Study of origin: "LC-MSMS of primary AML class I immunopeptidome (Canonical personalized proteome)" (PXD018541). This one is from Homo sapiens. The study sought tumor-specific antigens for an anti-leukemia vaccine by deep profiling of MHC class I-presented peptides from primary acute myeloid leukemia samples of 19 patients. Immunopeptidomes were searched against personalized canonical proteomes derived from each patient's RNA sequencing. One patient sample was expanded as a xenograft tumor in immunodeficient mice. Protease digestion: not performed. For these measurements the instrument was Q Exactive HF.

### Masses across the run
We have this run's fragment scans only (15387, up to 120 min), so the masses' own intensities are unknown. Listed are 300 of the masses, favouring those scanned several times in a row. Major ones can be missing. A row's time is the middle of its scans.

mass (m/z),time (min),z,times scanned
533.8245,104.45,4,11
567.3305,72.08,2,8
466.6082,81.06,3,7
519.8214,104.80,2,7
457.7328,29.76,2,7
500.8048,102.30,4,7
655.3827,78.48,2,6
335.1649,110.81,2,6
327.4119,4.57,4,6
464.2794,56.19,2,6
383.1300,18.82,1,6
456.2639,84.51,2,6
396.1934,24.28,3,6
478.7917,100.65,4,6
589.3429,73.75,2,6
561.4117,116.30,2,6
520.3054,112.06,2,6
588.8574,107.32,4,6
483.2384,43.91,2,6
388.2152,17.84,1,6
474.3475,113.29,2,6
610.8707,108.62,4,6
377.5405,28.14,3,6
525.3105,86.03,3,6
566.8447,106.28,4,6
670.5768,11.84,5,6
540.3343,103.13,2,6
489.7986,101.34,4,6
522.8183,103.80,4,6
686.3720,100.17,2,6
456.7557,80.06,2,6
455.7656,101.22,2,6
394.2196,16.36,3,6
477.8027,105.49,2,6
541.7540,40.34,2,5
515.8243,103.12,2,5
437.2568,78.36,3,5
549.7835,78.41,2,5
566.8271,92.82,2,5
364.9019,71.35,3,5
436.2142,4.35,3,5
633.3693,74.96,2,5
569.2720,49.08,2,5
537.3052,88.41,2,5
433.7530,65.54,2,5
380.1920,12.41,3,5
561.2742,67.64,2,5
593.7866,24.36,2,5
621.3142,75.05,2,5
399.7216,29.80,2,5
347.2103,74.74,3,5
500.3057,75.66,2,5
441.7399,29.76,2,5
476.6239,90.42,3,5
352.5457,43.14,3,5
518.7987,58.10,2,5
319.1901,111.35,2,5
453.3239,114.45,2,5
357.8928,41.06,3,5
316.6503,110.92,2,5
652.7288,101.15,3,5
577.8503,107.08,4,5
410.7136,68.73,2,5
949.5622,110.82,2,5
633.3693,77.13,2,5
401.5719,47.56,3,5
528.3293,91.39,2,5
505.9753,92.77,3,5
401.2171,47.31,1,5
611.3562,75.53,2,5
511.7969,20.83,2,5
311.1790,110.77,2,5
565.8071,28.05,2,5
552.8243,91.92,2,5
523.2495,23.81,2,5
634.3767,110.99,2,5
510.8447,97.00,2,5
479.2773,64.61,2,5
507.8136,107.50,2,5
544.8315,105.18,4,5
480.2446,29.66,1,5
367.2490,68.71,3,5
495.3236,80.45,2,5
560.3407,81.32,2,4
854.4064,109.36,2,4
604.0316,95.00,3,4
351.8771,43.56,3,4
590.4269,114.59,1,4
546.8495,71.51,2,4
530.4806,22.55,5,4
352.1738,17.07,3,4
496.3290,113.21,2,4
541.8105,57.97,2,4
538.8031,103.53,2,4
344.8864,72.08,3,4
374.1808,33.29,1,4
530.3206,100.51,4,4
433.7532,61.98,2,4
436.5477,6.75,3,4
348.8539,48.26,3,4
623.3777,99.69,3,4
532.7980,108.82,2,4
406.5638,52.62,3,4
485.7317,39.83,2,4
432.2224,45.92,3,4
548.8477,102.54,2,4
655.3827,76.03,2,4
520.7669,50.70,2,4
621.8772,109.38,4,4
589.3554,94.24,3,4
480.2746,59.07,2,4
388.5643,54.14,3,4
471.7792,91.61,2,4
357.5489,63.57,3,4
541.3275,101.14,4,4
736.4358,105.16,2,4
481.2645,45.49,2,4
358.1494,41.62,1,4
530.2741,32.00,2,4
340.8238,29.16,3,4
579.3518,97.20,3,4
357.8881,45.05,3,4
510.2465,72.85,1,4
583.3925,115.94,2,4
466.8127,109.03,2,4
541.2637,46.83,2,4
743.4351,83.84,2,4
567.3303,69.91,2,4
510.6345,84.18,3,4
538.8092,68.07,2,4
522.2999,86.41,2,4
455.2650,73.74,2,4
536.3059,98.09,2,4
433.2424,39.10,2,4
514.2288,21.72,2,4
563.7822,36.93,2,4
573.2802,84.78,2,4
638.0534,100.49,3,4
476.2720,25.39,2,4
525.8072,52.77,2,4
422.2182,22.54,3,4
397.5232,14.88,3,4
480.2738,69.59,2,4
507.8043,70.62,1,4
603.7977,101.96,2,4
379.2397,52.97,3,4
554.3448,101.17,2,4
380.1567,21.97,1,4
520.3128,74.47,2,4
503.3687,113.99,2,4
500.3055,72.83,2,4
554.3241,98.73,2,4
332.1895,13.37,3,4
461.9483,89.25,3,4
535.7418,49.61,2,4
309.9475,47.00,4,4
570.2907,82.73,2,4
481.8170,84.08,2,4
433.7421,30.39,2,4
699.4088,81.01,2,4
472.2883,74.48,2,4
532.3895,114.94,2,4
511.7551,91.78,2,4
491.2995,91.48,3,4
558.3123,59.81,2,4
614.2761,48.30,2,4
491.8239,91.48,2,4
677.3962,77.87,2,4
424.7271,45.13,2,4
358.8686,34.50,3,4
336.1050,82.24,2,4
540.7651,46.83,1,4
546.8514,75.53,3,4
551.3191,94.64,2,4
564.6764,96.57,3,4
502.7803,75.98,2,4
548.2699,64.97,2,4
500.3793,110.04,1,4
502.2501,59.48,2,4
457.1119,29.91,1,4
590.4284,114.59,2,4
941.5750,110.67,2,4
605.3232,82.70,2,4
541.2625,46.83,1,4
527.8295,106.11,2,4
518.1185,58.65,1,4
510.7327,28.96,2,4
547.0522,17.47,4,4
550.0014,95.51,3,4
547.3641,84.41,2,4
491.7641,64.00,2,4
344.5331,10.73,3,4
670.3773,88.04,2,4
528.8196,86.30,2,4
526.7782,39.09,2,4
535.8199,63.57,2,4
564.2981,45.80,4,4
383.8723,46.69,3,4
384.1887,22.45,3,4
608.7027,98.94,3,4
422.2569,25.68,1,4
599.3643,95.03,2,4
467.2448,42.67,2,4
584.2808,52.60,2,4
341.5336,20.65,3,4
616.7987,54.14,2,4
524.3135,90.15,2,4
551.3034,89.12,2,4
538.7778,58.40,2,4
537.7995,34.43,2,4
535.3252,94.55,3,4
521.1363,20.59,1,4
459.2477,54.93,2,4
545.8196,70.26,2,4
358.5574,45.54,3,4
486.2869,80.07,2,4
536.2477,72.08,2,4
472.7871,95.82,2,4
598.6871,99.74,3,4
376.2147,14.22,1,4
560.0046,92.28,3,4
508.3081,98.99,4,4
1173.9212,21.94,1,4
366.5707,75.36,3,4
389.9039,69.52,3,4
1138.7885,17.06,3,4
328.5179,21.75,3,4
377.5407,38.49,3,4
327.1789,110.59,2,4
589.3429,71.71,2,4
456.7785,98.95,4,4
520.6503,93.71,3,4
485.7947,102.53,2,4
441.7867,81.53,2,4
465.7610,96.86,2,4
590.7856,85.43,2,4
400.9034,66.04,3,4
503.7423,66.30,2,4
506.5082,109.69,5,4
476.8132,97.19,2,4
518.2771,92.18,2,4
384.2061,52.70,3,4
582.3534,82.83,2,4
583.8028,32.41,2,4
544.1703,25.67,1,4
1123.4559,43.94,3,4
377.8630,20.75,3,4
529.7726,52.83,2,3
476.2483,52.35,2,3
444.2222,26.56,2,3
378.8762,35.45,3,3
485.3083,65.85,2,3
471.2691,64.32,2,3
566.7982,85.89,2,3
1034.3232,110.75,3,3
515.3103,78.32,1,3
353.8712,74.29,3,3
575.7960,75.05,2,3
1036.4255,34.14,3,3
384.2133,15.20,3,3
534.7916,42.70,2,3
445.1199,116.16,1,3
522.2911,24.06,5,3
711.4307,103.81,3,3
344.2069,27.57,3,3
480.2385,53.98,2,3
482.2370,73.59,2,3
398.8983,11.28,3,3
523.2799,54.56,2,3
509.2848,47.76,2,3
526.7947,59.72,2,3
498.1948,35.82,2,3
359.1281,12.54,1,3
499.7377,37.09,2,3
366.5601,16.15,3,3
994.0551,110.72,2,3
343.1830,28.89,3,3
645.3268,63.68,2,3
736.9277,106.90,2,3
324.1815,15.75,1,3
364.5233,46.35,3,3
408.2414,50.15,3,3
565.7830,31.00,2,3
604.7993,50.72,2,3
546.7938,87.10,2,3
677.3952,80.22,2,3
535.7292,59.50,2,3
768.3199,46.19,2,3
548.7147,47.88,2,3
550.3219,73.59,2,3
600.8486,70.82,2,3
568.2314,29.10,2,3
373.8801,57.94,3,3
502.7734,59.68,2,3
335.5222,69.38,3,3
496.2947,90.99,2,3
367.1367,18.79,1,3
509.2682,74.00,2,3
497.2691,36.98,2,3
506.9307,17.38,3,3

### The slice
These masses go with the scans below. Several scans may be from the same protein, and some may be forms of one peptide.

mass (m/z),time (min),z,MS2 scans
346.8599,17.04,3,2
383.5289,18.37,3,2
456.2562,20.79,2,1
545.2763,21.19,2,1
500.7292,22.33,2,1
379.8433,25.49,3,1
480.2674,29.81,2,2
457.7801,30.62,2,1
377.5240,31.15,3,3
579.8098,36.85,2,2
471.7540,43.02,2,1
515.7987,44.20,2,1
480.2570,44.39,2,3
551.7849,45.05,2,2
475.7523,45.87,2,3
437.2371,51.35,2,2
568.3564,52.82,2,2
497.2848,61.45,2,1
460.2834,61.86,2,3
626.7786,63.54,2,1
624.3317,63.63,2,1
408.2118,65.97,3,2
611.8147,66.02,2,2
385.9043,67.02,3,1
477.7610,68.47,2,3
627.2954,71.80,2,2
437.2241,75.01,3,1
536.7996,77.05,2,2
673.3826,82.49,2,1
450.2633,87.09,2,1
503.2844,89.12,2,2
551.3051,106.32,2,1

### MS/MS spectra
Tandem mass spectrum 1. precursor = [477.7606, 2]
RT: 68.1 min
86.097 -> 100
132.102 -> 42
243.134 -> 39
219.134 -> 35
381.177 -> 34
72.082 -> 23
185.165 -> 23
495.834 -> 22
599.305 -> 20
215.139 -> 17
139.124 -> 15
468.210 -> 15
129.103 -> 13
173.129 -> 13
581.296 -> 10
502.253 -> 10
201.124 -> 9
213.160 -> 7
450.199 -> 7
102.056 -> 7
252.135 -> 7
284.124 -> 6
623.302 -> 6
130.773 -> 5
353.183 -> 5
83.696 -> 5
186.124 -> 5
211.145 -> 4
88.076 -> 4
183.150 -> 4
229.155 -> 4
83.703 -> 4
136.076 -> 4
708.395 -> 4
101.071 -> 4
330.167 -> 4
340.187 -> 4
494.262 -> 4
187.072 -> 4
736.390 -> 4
ID: IEIPPGESL
Match probability: 0.99
Other contenders: -
Peak identities: {"imm. L/I": 86.097, "y(1)": 132.102, "b(2)": 243.134, "y(2)": 219.134, "internal PPGE": 381.177, "y(6)": 599.305, "a(2)": 215.139, "internal PPGES": 468.210, "y(6)-H2O": 581.296, "y(5)": 502.253, "y(2)-H2O": 201.124, "imm. E": 102.056, "internal PPG": 252.135, "internal PGE": 284.124, "internal IP": 211.145, "internal IP-CO": 183.150, "a(7)": 708.395, "y(3)-H2O": 330.167, "internal EIP": 340.187, "internal GE": 187.072, "b(7)": 736.390}

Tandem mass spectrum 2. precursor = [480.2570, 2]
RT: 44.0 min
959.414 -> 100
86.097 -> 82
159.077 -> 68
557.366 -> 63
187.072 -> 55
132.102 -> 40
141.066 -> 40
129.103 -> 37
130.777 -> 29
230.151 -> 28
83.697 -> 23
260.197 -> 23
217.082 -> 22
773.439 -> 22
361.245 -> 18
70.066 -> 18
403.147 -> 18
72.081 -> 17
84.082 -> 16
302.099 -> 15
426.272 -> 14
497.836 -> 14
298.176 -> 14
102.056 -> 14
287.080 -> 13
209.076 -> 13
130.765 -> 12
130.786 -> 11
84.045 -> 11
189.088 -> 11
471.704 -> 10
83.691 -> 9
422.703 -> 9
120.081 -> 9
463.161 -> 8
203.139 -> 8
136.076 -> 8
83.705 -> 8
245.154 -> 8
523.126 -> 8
ID: GEDTPVTKL
Match probability: 0.99
Other contenders: -
Peak identities: {"imm. L/I": 86.097, "a(2)": 159.077, "y(5)": 557.366, "b(2)": 187.072, "y(1)": 132.102, "internal TK": 230.151, "y(2)": 260.197, "internal DT": 217.082, "y(7)": 773.439, "y(3)": 361.245, "imm. P": 70.066, "b(4)": 403.147, "imm. V": 72.081, "imm. K-NH3": 84.082, "b(3)": 302.099, "internal PVTK": 426.272, "internal TPV": 298.176, "imm. E": 102.056, "imm. E-H2O": 84.045, "internal DT-CO": 189.088}

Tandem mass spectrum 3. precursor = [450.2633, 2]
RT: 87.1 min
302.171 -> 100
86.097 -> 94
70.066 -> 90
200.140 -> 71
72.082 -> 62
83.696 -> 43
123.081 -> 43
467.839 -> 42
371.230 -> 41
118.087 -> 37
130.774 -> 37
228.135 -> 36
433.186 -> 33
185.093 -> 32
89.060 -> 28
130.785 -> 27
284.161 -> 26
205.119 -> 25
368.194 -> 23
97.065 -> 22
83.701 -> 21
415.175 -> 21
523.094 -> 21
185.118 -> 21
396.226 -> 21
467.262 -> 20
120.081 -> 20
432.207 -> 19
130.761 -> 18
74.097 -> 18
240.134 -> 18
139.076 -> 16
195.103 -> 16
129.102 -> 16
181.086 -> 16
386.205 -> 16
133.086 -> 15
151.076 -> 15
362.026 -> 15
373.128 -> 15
ID: NLASVLPSV
Match probability: 0.90
Other contenders: -
Peak identities: {"y(3)": 302.171, "imm. L/I": 86.097, "imm. P": 70.066, "a(2)": 200.140, "imm. V": 72.082, "internal LASV": 371.230, "y(1)": 118.087, "b(2)": 228.135, "internal PS": 185.093, "y(3)-H2O": 284.161, "y(2)": 205.119, "b(4)-H2O": 368.194, "b(5)-H2O": 467.262, "b(4)": 386.205}

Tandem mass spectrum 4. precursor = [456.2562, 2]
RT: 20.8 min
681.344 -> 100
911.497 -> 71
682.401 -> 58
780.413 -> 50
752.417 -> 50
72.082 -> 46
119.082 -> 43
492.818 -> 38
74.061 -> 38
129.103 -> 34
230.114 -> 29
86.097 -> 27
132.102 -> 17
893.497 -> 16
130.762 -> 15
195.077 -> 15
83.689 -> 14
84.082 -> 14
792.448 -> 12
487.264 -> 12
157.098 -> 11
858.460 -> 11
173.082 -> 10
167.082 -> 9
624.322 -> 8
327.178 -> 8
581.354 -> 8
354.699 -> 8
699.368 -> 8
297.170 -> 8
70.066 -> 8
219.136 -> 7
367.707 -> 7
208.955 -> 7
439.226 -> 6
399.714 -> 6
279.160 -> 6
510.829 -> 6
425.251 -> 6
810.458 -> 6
ID: TQTRHGVL
Match probability: 0.99
Other contenders: -
Peak identities: {"b(6)": 681.344, "y(6)": 682.401, "b(7)": 780.413, "a(7)": 752.417, "imm. V": 72.082, "a(1)": 74.061, "internal GV-CO": 129.103, "b(2)": 230.114, "imm. L/I": 86.097, "y(1)": 132.102, "y(7)-H2O": 792.448, "b(4)": 487.264, "internal GV": 157.098, "b(5)": 624.322, "y(5)": 581.354, "y(4)": 425.251, "y(7)": 810.458}

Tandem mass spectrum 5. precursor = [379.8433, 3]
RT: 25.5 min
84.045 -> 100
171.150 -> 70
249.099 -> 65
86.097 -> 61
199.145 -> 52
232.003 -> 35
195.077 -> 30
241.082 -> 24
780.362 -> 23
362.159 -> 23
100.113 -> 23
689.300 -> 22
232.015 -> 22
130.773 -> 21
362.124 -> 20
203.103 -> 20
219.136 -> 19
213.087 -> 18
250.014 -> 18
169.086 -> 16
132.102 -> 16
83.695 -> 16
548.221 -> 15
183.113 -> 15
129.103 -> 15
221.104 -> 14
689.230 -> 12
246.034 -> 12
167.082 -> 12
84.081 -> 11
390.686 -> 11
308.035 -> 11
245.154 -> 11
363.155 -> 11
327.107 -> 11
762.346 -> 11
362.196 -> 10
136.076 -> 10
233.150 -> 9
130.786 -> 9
ID: EEVDGTHHTL
Match probability: 0.90
Other contenders: -
Peak identities: {"imm. E-H2O": 84.045, "imm. L/I": 86.097, "b(2)-H2O": 241.082, "y(7)": 780.362, "y(1)": 132.102, "y(7)++": 390.686, "y(7)-H2O": 762.346, "y(2)": 233.150}

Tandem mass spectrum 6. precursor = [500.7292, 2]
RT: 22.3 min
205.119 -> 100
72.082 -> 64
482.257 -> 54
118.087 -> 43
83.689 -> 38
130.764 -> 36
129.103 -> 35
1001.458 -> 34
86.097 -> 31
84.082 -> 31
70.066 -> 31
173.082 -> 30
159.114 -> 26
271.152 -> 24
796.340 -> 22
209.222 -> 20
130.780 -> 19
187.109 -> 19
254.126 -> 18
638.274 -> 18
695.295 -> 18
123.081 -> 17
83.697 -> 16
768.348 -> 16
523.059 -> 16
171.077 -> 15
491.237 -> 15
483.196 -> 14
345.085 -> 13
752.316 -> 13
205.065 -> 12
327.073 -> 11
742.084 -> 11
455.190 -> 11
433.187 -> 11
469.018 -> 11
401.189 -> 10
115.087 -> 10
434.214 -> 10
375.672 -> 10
ID: NRYGM[Oxidation]GTSV
Match probability: 0.99
Other contenders: -
Peak identities: {"y(2)": 205.119, "imm. V": 72.082, "y(1)": 118.087, "b(2)": 271.152, "b(7)": 796.340, "y(2)-H2O": 187.109, "b(2)-NH3": 254.126, "b(5)": 638.274, "b(6)": 695.295, "a(7)": 768.348, "b(4)": 491.237, "b(8)-H2O++": 433.187, "b(3)": 434.214}

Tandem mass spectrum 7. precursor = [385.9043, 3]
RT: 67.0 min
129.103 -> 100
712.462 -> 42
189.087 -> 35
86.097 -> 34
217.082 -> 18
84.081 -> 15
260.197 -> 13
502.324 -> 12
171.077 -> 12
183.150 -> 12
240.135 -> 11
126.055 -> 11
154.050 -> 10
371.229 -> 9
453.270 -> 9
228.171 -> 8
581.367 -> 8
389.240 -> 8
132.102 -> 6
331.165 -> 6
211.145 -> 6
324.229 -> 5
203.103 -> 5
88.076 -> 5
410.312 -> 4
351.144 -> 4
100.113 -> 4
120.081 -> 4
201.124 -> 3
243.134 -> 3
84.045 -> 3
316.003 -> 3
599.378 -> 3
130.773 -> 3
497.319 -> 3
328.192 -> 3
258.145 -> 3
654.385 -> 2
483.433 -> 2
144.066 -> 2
ID: SEVKPILEKL
Match probability: 0.99
Other contenders: -
Peak identities: {"y(6)": 712.462, "a(2)": 189.087, "imm. L/I": 86.097, "b(2)": 217.082, "imm. K-NH3": 84.081, "y(2)": 260.197, "y(4)": 502.324, "y(3)-H2O": 371.229, "internal PILE": 453.270, "internal PILEK": 581.367, "y(3)": 389.240, "y(1)": 132.102, "internal PIL": 324.229, "imm. E-H2O": 84.045, "b(6)": 654.385}

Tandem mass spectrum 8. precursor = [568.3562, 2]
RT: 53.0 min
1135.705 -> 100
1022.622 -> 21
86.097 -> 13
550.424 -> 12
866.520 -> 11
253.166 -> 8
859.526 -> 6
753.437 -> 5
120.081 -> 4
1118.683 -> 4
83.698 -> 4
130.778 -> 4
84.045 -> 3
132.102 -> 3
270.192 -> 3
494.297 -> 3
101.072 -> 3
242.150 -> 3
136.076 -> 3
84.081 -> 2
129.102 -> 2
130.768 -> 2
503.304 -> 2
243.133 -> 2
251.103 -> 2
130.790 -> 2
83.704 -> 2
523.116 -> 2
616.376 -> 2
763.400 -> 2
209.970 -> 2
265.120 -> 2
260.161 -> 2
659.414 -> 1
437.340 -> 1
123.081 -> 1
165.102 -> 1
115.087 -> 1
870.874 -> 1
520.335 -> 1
ID: LRLHRSLQL
Match probability: 0.99
Other contenders: -
Peak identities: {"precursor": 1135.705, "y(8)": 1022.622, "imm. L/I": 86.097, "y(7)": 866.520, "b(2)-NH3": 253.166, "b(7)-NH3": 859.526, "y(6)": 753.437, "imm. Q-NH3": 84.045, "y(1)": 132.102, "b(2)": 270.192, "b(8)-NH3++": 494.297, "imm. Q": 101.072, "y(2)-H2O": 242.150, "b(4)-NH3": 503.304, "y(2)-NH3": 243.133, "y(5)": 616.376, "y(2)": 260.161, "b(5)-NH3": 659.414, "b(4)": 520.335}

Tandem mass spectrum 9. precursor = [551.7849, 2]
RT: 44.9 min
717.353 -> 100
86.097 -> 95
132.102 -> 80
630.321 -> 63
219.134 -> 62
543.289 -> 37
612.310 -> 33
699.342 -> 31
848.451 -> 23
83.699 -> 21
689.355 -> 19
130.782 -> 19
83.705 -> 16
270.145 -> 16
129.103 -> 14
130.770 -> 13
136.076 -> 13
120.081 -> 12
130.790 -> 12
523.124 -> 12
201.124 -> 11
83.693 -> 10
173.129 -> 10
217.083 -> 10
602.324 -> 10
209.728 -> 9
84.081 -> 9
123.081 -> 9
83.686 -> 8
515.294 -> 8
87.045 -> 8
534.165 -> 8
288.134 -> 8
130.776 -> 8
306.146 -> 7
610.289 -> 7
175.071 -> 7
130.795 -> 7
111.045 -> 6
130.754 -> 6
ID: not identified

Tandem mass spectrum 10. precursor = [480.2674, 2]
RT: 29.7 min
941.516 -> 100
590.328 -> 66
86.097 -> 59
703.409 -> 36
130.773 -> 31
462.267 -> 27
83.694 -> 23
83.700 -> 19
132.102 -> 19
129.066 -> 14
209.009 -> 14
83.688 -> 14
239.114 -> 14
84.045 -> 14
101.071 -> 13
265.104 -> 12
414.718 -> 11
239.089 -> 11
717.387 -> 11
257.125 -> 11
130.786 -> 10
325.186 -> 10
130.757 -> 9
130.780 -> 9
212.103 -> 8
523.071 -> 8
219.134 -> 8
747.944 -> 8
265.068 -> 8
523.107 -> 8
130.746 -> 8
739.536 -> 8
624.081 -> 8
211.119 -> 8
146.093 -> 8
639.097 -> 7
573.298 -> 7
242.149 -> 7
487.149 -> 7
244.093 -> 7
ID: QQIQRSSL
Match probability: 0.98
Other contenders: -
Peak identities: {"y(5)": 590.328, "imm. L/I": 86.097, "y(6)": 703.409, "y(4)": 462.267, "y(1)": 132.102, "b(2)-H2O": 239.114, "imm. Q-NH3": 84.045, "a(1)": 101.071, "b(7)++": 414.718, "b(2)": 257.125, "y(2)": 219.134, "y(5)-NH3": 573.298}

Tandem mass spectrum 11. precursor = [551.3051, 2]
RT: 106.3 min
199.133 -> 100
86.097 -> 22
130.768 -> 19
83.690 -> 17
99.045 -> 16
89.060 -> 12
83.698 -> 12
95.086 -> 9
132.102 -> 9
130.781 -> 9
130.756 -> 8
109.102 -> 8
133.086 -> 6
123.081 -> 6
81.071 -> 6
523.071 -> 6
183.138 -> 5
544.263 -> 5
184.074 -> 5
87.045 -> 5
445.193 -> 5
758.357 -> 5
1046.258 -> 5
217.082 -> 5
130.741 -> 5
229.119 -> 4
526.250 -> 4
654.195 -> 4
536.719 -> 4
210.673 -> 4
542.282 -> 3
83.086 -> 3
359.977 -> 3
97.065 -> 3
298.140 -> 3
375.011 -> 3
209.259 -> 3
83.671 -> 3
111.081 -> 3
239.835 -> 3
ID: SEVEVVDLVL
Match probability: 0.99
Other contenders: -
Peak identities: {"imm. L/I": 86.097, "y(1)": 132.102, "b(5)": 544.263, "b(4)": 445.193, "b(7)": 758.357, "b(2)": 217.082, "b(5)-H2O": 526.250, "b(3)-H2O": 298.140}

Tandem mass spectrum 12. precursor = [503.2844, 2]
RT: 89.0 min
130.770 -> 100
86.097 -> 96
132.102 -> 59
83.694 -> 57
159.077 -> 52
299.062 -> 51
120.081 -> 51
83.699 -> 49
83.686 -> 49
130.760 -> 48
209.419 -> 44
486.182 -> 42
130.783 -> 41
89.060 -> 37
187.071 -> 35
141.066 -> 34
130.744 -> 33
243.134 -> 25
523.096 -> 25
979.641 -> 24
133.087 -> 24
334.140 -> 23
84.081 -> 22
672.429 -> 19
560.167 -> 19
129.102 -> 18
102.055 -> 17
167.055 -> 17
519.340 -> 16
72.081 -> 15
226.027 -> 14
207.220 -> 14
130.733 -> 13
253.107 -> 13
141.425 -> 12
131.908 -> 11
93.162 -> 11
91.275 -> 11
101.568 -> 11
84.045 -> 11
ID: unassigned

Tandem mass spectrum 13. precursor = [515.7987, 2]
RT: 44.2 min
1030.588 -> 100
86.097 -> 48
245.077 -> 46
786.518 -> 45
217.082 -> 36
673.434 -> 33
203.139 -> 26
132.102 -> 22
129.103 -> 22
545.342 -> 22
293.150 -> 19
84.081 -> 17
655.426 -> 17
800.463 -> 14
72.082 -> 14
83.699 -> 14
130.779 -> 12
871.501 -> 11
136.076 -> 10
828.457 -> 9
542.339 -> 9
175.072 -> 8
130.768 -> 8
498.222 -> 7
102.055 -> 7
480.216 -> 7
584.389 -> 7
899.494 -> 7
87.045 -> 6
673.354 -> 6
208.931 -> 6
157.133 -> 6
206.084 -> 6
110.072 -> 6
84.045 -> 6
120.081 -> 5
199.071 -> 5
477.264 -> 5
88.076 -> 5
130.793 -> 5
ID: DELKRSVAL
Match probability: 0.99
Other contenders: -
Peak identities: {"precursor": 1030.588, "imm. L/I": 86.097, "b(2)": 245.077, "y(7)": 786.518, "a(2)": 217.082, "y(6)": 673.434, "y(2)": 203.139, "y(1)": 132.102, "y(5)": 545.342, "imm. K-NH3": 84.081, "y(6)-H2O": 655.426, "a(7)": 800.463, "imm. V": 72.082, "a(8)": 871.501, "b(7)": 828.457, "imm. E": 102.055, "b(8)": 899.494, "imm. E-H2O": 84.045}

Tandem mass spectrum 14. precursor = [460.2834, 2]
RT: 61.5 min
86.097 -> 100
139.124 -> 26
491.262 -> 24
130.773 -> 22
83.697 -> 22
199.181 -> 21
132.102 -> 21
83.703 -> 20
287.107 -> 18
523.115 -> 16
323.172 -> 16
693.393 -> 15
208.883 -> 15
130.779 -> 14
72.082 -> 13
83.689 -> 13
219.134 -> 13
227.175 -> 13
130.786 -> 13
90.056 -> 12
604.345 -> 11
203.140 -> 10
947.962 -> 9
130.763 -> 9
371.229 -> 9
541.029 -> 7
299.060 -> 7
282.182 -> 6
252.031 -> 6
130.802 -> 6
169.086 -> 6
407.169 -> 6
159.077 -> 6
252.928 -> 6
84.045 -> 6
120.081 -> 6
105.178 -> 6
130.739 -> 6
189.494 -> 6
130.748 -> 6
ID: no confident match

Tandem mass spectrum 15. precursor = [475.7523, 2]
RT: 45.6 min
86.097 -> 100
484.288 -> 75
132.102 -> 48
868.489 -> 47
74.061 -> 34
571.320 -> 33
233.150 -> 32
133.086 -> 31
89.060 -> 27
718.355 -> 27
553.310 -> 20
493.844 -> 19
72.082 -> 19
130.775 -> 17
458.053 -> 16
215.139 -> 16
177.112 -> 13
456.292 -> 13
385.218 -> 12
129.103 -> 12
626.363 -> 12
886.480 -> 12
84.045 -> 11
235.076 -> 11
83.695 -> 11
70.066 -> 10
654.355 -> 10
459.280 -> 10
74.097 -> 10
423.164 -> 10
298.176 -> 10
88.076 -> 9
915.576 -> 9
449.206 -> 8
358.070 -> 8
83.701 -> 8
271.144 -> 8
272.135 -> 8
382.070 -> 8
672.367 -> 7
ID: DRIVSM[Oxidation]TL
Match probability: 0.99
Other contenders: -
Peak identities: {"imm. L/I": 86.097, "b(4)": 484.288, "y(1)": 132.102, "imm. T": 74.061, "b(5)": 571.320, "y(2)": 233.150, "b(6)": 718.355, "b(5)-H2O": 553.310, "imm. V": 72.082, "y(2)-H2O": 215.139, "a(4)": 456.292, "b(3)": 385.218, "internal SM[Oxidation]": 235.076, "b(6)-CH4SO": 654.355, "y(4)-H2O": 449.206, "b(2)": 272.135}

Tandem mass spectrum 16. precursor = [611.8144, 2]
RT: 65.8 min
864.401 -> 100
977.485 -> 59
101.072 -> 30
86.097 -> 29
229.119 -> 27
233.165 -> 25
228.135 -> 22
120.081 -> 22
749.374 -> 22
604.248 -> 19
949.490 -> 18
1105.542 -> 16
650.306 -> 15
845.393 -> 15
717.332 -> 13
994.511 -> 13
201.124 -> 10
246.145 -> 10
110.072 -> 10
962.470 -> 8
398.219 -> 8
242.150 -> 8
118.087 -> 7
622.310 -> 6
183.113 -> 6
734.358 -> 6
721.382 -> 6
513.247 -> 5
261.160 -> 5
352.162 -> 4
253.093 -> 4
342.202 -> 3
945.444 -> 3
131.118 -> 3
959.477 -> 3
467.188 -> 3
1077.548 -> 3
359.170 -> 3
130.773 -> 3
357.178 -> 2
ID: FLHDHVDLQV
Match probability: 0.99
Other contenders: -
Peak identities: {"b(7)": 864.401, "b(8)": 977.485, "imm. Q": 101.072, "imm. L/I": 86.097, "y(2)-NH3": 229.119, "a(2)": 233.165, "y(2)-H2O": 228.135, "imm. F": 120.081, "b(6)": 749.374, "a(8)": 949.490, "b(9)": 1105.542, "b(5)": 650.306, "y(2)": 246.145, "imm. H": 110.072, "y(8)": 962.470, "b(3)": 398.219, "internal LQ": 242.150, "y(1)": 118.087, "a(5)": 622.310, "a(6)": 721.382, "b(4)": 513.247, "b(2)": 261.160, "internal DHV": 352.162, "internal HD": 253.093, "y(3)-NH3": 342.202, "y(8)-NH3": 945.444, "b(8)-H2O": 959.477, "internal DHVD": 467.188, "a(9)": 1077.548, "internal DLQ": 357.178}

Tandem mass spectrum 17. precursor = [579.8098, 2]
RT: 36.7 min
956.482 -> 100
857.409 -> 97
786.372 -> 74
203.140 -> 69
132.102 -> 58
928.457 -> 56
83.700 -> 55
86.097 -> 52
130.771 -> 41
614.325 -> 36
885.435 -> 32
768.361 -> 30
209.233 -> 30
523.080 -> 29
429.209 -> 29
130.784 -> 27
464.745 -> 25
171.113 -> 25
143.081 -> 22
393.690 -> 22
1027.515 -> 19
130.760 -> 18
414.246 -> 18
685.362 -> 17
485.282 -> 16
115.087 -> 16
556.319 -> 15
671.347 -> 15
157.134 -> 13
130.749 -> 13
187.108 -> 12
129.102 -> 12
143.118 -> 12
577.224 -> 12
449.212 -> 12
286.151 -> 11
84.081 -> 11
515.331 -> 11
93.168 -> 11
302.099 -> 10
ID: REKAEGDVAAL
Match probability: 0.99
Other contenders: -
Peak identities: {"b(9)": 956.482, "b(7)": 786.372, "y(2)": 203.140, "y(1)": 132.102, "imm. L/I": 86.097, "b(5)": 614.325, "b(8)": 885.435, "b(7)-H2O": 768.361, "internal VA": 171.113, "internal AA": 143.081, "b(7)++": 393.690, "b(10)": 1027.515, "b(3)": 414.246, "b(4)": 485.282, "internal AA-CO": 115.087, "b(6)": 671.347, "internal VA-CO": 143.118, "b(2)": 286.151, "imm. K-NH3": 84.081, "internal EGD": 302.099}

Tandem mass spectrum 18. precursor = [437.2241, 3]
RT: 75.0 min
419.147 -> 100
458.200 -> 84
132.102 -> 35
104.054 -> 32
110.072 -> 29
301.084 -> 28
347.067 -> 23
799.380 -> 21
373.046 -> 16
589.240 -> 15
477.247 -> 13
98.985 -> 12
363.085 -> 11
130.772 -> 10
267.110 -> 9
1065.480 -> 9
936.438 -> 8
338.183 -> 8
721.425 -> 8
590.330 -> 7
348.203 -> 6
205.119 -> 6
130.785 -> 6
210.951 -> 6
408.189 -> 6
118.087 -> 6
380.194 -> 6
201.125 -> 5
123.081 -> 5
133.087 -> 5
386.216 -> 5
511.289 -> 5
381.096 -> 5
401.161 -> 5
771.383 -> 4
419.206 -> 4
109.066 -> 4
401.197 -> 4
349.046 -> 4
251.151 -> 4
ID: REGDMPIHELL
Match probability: 0.99
Other contenders: -
Peak identities: {"b(4)": 458.200, "y(1)": 132.102, "imm. M": 104.054, "imm. H": 110.072, "b(7)": 799.380, "b(5)": 589.240, "internal PIHE": 477.247, "internal HE": 267.110, "b(9)": 1065.480, "b(8)": 936.438, "y(6)": 721.425, "internal PIHEL": 590.330, "internal PIH": 348.203, "internal IHE": 380.194, "y(4)": 511.289, "a(7)": 771.383, "internal IH": 251.151}

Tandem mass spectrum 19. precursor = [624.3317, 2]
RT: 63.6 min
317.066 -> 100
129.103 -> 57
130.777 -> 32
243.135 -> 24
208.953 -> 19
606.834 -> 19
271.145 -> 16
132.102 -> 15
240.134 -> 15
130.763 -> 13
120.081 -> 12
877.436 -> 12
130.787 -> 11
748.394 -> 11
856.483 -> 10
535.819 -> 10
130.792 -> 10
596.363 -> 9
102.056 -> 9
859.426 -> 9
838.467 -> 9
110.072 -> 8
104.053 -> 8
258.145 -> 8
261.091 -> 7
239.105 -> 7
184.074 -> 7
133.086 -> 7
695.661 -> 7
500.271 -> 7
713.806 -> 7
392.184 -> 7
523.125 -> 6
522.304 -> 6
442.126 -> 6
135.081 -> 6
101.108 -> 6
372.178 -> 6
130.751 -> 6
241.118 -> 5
ID: KELEEKVMEL
Match probability: 0.99
Other contenders: -
Peak identities: {"y(2)-H2O": 243.135, "y(1)": 132.102, "b(2)-H2O": 240.134, "y(7)": 877.436, "y(6)": 748.394, "b(7)": 856.483, "imm. E": 102.056, "y(7)-H2O": 859.426, "b(7)-H2O": 838.467, "imm. M": 104.053, "b(2)": 258.145, "b(4)": 500.271, "y(3)": 392.184, "a(1)": 101.108, "internal ELE": 372.178, "b(2)-NH3": 241.118}

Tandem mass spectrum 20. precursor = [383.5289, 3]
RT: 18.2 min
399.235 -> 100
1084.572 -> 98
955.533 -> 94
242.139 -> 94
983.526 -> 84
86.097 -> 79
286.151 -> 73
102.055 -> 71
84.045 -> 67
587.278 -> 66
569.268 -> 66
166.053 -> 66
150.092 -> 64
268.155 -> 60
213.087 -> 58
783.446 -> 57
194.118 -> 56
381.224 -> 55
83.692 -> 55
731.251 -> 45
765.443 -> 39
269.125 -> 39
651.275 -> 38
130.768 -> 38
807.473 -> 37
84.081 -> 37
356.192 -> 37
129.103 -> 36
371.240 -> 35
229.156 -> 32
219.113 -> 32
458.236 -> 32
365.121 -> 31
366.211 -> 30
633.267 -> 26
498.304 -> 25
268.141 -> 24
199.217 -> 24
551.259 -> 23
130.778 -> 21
ID: ERIVERAEM[Oxidation]
Match probability: 0.99
Other contenders: -
Peak identities: {"b(3)": 399.235, "a(8)": 955.533, "b(8)": 983.526, "imm. L/I": 86.097, "b(2)": 286.151, "a(1)": 102.055, "imm. E-H2O": 84.045, "y(5)-CH4SO": 587.278, "y(1)": 166.053, "b(6)": 783.446, "b(3)-H2O": 381.224, "b(6)-H2O": 765.443, "b(2)-NH3": 269.125, "y(5)": 651.275, "a(3)": 371.240, "y(4)-CH4SO": 458.236, "y(5)-H2O": 633.267, "b(4)": 498.304, "b(2)-H2O": 268.141}

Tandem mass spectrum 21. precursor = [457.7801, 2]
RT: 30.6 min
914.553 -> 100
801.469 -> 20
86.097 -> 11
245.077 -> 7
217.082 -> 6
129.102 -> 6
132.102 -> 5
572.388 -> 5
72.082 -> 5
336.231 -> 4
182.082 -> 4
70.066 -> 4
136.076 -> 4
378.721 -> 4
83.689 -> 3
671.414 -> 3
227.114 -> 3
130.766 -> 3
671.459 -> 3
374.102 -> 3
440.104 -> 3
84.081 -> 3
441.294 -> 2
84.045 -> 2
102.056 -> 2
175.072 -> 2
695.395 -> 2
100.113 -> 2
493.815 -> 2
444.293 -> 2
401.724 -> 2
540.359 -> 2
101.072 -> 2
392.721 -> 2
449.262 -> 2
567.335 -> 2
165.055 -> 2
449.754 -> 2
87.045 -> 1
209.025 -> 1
ID: SRALRQAL
Match probability: 0.90
Other contenders: -
Peak identities: {"precursor": 914.553, "imm. L/I": 86.097, "y(1)": 132.102, "y(6)": 671.414, "b(2)-NH3": 227.114, "imm. Q-NH3": 84.045, "b(6)-NH3": 695.395, "imm. Q": 101.072, "precursor-NH3++": 449.262, "b(5)-NH3": 567.335}

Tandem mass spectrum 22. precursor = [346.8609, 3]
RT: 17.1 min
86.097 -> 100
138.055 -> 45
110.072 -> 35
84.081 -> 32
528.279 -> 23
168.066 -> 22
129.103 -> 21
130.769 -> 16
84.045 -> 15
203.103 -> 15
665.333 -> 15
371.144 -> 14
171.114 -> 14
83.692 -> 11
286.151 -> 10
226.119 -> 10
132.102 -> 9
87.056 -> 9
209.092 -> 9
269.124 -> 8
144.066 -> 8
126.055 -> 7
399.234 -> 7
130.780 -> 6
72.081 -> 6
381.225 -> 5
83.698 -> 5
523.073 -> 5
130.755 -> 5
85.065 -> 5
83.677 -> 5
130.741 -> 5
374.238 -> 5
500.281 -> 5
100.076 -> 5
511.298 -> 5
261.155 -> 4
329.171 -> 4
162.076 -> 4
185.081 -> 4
ID: ERIEHNKL
Match probability: 0.90
Other contenders: -
Peak identities: {"imm. L/I": 86.097, "imm. H": 110.072, "imm. K-NH3": 84.081, "b(4)": 528.279, "imm. E-H2O": 84.045, "b(5)": 665.333, "b(2)": 286.151, "y(1)": 132.102, "imm. N": 87.056, "b(2)-NH3": 269.124, "b(3)": 399.234, "b(3)-H2O": 381.225, "y(3)": 374.238, "a(4)": 500.281, "y(4)": 511.298}

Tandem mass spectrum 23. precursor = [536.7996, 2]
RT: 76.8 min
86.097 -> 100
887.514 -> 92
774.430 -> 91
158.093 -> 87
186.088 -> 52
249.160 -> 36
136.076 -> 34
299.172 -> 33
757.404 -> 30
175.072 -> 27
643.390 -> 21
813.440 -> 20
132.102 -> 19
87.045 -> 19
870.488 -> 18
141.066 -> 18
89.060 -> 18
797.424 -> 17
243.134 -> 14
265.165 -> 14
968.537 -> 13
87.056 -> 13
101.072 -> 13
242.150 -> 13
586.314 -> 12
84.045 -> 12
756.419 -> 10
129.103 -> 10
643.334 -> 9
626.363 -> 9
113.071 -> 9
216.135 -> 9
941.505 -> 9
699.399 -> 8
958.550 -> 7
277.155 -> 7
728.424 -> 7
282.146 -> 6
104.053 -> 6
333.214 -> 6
ID: NALMRLNQL
Match probability: 0.85
Other contenders: NALMRLNQI, probability 0.10
I/L variants: identical fragment masses.
Peak identities, assuming the first: {"imm. L/I": 86.097, "y(7)": 887.514, "y(6)": 774.430, "a(2)": 158.093, "b(2)": 186.088, "b(3)": 299.172, "y(6)-NH3": 757.404, "y(5)": 643.390, "b(7)": 813.440, "y(1)": 132.102, "y(7)-NH3": 870.488, "y(2)-NH3": 243.134, "a(1)": 87.056, "imm. Q": 101.072, "y(2)-H2O": 242.150, "b(5)": 586.314, "imm. Q-NH3": 84.045, "y(5)-NH3": 626.363, "b(8)": 941.505, "b(6)": 699.399, "y(8)": 958.550, "b(3)-NH3": 282.146, "imm. M": 104.053}

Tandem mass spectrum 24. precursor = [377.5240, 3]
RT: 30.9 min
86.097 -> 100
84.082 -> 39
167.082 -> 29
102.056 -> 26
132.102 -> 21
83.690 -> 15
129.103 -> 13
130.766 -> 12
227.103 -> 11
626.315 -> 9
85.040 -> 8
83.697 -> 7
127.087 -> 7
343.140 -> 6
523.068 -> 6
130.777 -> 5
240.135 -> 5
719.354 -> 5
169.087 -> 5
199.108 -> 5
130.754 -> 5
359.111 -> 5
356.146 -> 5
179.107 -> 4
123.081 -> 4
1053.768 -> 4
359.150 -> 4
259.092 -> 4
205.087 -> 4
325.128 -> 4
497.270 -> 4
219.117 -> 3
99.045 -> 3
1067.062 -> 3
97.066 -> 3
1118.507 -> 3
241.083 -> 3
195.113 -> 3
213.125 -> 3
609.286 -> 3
ID: no reliable match

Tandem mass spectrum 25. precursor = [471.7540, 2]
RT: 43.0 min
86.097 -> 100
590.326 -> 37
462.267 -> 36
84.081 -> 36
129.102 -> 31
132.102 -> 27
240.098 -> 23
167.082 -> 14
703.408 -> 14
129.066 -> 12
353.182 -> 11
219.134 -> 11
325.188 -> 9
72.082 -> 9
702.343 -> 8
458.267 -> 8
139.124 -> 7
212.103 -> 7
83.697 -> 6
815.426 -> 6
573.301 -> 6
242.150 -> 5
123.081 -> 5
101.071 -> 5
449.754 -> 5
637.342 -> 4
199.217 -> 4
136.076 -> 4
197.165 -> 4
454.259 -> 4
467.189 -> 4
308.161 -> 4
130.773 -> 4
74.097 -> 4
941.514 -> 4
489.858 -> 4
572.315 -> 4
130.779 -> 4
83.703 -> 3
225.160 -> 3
Relative to scan 10, this peptide measures about 17.03 Da lighter. Shared peaks include scan 10's y(1), y(2), y(4), y(5) and y(6). Shifted by that mass: that scan's b(2) to 240.098.
ID: [Gln->pyro-Glu]-QQIQRSSL
Match probability: 0.99
Other contenders: -
Peak identities: {"imm. L/I": 86.097, "y(5)": 590.326, "y(4)": 462.267, "y(1)": 132.102, "b(2)": 240.098, "y(6)": 703.408, "b(3)": 353.182, "y(2)": 219.134, "a(3)": 325.188, "a(2)": 212.103, "y(5)-NH3": 573.301, "internal QI": 242.150, "imm. Q": 101.071, "b(5)": 637.342, "y(5)-H2O": 572.315}

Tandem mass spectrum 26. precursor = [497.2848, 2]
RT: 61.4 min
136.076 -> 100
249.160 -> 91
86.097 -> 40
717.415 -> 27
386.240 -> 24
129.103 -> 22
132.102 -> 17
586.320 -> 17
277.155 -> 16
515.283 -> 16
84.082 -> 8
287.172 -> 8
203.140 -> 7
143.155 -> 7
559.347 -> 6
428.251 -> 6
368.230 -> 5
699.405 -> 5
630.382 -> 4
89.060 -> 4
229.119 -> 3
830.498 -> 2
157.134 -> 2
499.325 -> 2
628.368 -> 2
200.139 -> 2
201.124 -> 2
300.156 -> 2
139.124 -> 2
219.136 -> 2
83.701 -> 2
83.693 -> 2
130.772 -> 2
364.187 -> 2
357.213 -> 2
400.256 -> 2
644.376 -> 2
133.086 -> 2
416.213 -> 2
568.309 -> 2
ID: YLSAKVEAL
Match probability: 0.99
Other contenders: -
Peak identities: {"imm. Y": 136.076, "a(2)": 249.160, "imm. L/I": 86.097, "y(7)": 717.415, "internal SAKV": 386.240, "y(1)": 132.102, "b(2)": 277.155, "imm. K-NH3": 84.082, "internal SAK": 287.172, "y(2)": 203.140, "y(5)": 559.347, "internal AKVE": 428.251, "y(7)-H2O": 699.405, "y(6)": 630.382, "internal VE": 229.119, "y(8)": 830.498, "internal AK": 200.139, "internal LS": 201.124, "internal VEA": 300.156, "b(3)": 364.187, "internal KVE": 357.213, "internal LSAK": 400.256, "b(6)-H2O": 644.376}

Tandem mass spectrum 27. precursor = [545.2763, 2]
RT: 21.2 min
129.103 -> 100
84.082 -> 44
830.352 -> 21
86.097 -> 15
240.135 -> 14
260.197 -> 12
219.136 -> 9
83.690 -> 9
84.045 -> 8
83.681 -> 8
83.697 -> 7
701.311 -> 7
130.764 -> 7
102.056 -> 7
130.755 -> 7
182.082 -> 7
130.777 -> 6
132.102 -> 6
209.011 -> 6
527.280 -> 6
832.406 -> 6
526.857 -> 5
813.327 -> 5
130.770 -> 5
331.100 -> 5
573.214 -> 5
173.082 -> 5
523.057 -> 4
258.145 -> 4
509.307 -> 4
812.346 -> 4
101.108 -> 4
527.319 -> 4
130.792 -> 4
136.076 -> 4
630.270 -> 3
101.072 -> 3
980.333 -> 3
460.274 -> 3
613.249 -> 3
ID: KEDQEAEKL
Match probability: 0.99
Other contenders: -
Peak identities: {"imm. K-NH3": 84.082, "b(7)": 830.352, "imm. L/I": 86.097, "b(2)-H2O": 240.135, "y(2)": 260.197, "imm. E-H2O": 84.045, "b(6)": 701.311, "imm. E": 102.056, "y(1)": 132.102, "y(7)": 832.406, "b(7)-NH3": 813.327, "b(2)": 258.145, "b(7)-H2O": 812.346, "a(1)": 101.108, "b(5)": 630.270, "imm. Q": 101.072, "y(4)": 460.274, "b(5)-NH3": 613.249}

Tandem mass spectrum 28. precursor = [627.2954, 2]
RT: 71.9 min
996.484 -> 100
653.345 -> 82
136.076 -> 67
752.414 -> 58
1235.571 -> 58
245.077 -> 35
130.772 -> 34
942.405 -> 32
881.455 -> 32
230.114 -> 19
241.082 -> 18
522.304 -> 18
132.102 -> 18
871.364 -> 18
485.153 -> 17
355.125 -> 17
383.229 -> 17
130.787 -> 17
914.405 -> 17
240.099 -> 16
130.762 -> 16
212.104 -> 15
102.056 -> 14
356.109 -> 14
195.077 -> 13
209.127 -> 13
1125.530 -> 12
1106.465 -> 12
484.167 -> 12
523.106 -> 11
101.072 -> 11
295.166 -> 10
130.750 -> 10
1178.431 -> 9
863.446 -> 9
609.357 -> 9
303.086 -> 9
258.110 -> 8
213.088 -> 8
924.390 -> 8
ID: QEDEVMRAYL
Match probability: 0.99
Other contenders: -
Peak identities: {"y(8)": 996.484, "y(5)": 653.345, "imm. Y": 136.076, "y(6)": 752.414, "internal ED": 245.077, "b(8)-NH3": 942.405, "y(7)": 881.455, "a(2)": 230.114, "b(2)-NH3": 241.082, "y(4)": 522.304, "y(1)": 132.102, "b(7)-NH3": 871.364, "b(4)-NH3": 485.153, "b(3)-H2O": 355.125, "b(2)-H2O": 240.099, "imm. E": 102.056, "b(3)-NH3": 356.109, "y(9)": 1125.530, "b(4)-H2O": 484.167, "a(1)": 101.072, "y(2)": 295.166, "y(7)-H2O": 863.446, "b(2)": 258.110}

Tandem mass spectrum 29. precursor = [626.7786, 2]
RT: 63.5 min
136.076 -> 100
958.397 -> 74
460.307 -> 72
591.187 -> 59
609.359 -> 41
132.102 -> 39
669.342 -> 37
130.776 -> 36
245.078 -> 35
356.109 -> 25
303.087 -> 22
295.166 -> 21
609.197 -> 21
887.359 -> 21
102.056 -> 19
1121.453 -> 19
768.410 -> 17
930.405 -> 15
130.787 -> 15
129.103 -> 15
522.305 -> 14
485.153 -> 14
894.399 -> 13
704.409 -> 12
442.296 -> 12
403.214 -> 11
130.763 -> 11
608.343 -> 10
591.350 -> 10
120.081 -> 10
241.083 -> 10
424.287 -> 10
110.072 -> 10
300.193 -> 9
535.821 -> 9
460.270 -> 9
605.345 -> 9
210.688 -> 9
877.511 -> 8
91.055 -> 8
Compared with scan 28, this peptide measures about 1.03 Da lighter. Recurring here: that scan's y(1), y(2) and y(4).
ID: [Gln->pyro-Glu]-QEDEVM[Oxidation]RAYL
Match probability: 0.99
Other contenders: -
Peak identities: {"imm. Y": 136.076, "b(8)": 958.397, "y(1)": 132.102, "y(5)": 669.342, "internal ED": 245.078, "b(3)": 356.109, "y(2)": 295.166, "b(7)": 887.359, "imm. E": 102.056, "b(9)": 1121.453, "y(6)": 768.410, "a(8)": 930.405, "y(4)": 522.305, "b(4)": 485.153, "b(8)-CH4SO": 894.399, "y(6)-CH4SO": 704.409, "internal VM[Oxidation]R": 403.214, "b(2)": 241.083, "y(5)-CH4SO": 605.345}

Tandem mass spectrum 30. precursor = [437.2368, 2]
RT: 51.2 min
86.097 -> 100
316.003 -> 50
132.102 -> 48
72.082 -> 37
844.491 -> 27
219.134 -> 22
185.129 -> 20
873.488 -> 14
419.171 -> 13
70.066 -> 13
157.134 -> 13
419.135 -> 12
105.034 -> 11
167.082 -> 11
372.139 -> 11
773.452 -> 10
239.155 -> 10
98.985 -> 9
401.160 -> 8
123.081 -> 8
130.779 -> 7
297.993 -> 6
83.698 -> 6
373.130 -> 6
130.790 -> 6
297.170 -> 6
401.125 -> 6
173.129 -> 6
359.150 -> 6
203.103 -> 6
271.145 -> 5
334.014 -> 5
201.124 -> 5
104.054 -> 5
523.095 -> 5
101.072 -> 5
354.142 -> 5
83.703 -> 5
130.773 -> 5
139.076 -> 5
ID: no confident match

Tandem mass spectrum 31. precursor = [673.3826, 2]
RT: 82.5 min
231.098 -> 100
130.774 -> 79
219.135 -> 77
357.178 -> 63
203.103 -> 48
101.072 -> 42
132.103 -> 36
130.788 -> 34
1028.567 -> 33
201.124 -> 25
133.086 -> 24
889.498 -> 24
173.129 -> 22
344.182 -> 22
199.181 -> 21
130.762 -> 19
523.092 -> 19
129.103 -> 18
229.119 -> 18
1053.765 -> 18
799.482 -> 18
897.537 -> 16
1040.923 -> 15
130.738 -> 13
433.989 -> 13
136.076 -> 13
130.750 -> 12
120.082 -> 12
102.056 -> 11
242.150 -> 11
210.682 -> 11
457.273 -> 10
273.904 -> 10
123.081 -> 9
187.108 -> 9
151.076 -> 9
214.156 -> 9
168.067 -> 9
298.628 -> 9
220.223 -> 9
ID: TEILTKINDVSL
Match probability: 0.99
Other contenders: -
Peak identities: {"b(2)": 231.098, "y(2)": 219.135, "a(2)": 203.103, "y(1)": 132.103, "b(9)": 1028.567, "y(2)-H2O": 201.124, "y(8)": 889.498, "b(3)": 344.182, "imm. E": 102.056, "b(4)": 457.273, "internal VS": 187.108}

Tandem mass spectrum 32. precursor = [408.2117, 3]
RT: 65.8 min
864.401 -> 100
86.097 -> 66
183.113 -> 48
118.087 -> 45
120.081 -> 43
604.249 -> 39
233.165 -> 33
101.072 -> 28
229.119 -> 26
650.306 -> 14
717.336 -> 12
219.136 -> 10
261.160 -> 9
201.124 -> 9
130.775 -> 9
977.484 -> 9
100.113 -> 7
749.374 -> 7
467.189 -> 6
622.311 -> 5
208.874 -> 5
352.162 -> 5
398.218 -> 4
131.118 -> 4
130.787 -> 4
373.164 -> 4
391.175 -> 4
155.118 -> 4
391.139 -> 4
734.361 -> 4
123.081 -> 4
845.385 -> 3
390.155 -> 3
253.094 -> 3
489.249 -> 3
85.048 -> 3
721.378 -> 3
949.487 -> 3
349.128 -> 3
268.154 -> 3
Same neutral mass as scan 16, in a different charge state and at about the same time. Shared peaks include that scan's b(2), b(3), b(5), b(6), b(7), b(8) and y(1).
ID: FLHDHVDLQV
Match probability: 0.99
Other contenders: -
Peak identities: {"b(7)": 864.401, "imm. L/I": 86.097, "y(1)": 118.087, "imm. F": 120.081, "a(2)": 233.165, "imm. Q": 101.072, "y(2)-NH3": 229.119, "b(5)": 650.306, "b(2)": 261.160, "b(8)": 977.484, "b(6)": 749.374, "internal DHVD": 467.189, "a(5)": 622.311, "internal DHV": 352.162, "b(3)": 398.218, "internal HDH": 390.155, "internal HD": 253.094, "b(8)++": 489.249, "a(6)": 721.378, "a(8)": 949.487}

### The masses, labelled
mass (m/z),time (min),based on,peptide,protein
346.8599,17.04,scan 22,ERIEHNKL,MIS18BP1
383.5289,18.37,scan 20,ERIVERAEM[Oxidation],SMARCA5
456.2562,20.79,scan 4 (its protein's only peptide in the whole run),TQTRHGVL,TRMT61A (rests on one peptide)
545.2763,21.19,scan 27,KEDQEAEKL,TRIM22
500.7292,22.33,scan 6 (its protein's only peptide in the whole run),NRYGM[Oxidation]GTSV,PDHA1 (rests on one peptide)
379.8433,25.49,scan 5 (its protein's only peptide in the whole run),EEVDGTHHTL,CARD11 (rests on one peptide)
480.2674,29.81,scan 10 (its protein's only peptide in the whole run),QQIQRSSL,RNF145 (rests on one peptide)
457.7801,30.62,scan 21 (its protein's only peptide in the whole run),SRALRQAL,ITPK1 (rests on one peptide)
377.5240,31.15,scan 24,no label,-
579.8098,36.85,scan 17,REKAEGDVAAL,TPM4
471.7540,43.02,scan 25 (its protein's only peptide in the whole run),[Gln->pyro-Glu]-QQIQRSSL,RNF145 (rests on one peptide)
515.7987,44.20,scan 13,DELKRSVAL,USP37
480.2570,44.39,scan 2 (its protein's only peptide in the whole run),GEDTPVTKL,DENND5A (rests on one peptide)
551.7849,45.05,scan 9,no label,-
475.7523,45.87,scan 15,DRIVSM[Oxidation]TL,STAG2 (or a close relative)
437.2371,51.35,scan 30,no label,-
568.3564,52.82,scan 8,LRLHRSLQL,IER2
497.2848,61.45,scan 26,YLSAKVEAL,IER2
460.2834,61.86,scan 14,no label,-
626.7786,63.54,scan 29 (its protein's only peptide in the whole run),[Gln->pyro-Glu]-QEDEVM[Oxidation]RAYL,ARPC3 (rests on one peptide)
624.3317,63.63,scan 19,KELEEKVMEL,EPB41
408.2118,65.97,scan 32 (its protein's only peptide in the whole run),FLHDHVDLQV,EIF4G2 (rests on one peptide)
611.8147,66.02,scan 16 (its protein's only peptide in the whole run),FLHDHVDLQV,EIF4G2 (rests on one peptide)
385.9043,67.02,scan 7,SEVKPILEKL,PPP2R1A
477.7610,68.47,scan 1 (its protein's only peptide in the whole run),IEIPPGESL,JCAD (rests on one peptide)
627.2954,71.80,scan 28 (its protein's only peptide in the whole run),QEDEVMRAYL,ARPC3 (rests on one peptide)
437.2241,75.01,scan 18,REGDMPIHELL,MIER1
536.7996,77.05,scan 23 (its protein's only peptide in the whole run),NALMRLNQL,ILF3 (or a close relative) (rests on one peptide)
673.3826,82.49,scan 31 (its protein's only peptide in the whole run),TEILTKINDVSL,SUSD1 (rests on one peptide)
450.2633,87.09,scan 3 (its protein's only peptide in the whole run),NLASVLPSV,RAVER2 (rests on one peptide)
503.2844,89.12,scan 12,no label,-
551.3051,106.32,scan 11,SEVEVVDLVL,DENND6B

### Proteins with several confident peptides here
- Scans 8 and 26: 2 peptides of Immediate early response gene 2 protein (IER2, Q9BTL4). These scans cover residues 28-36 and 47-55 of its 223 residues.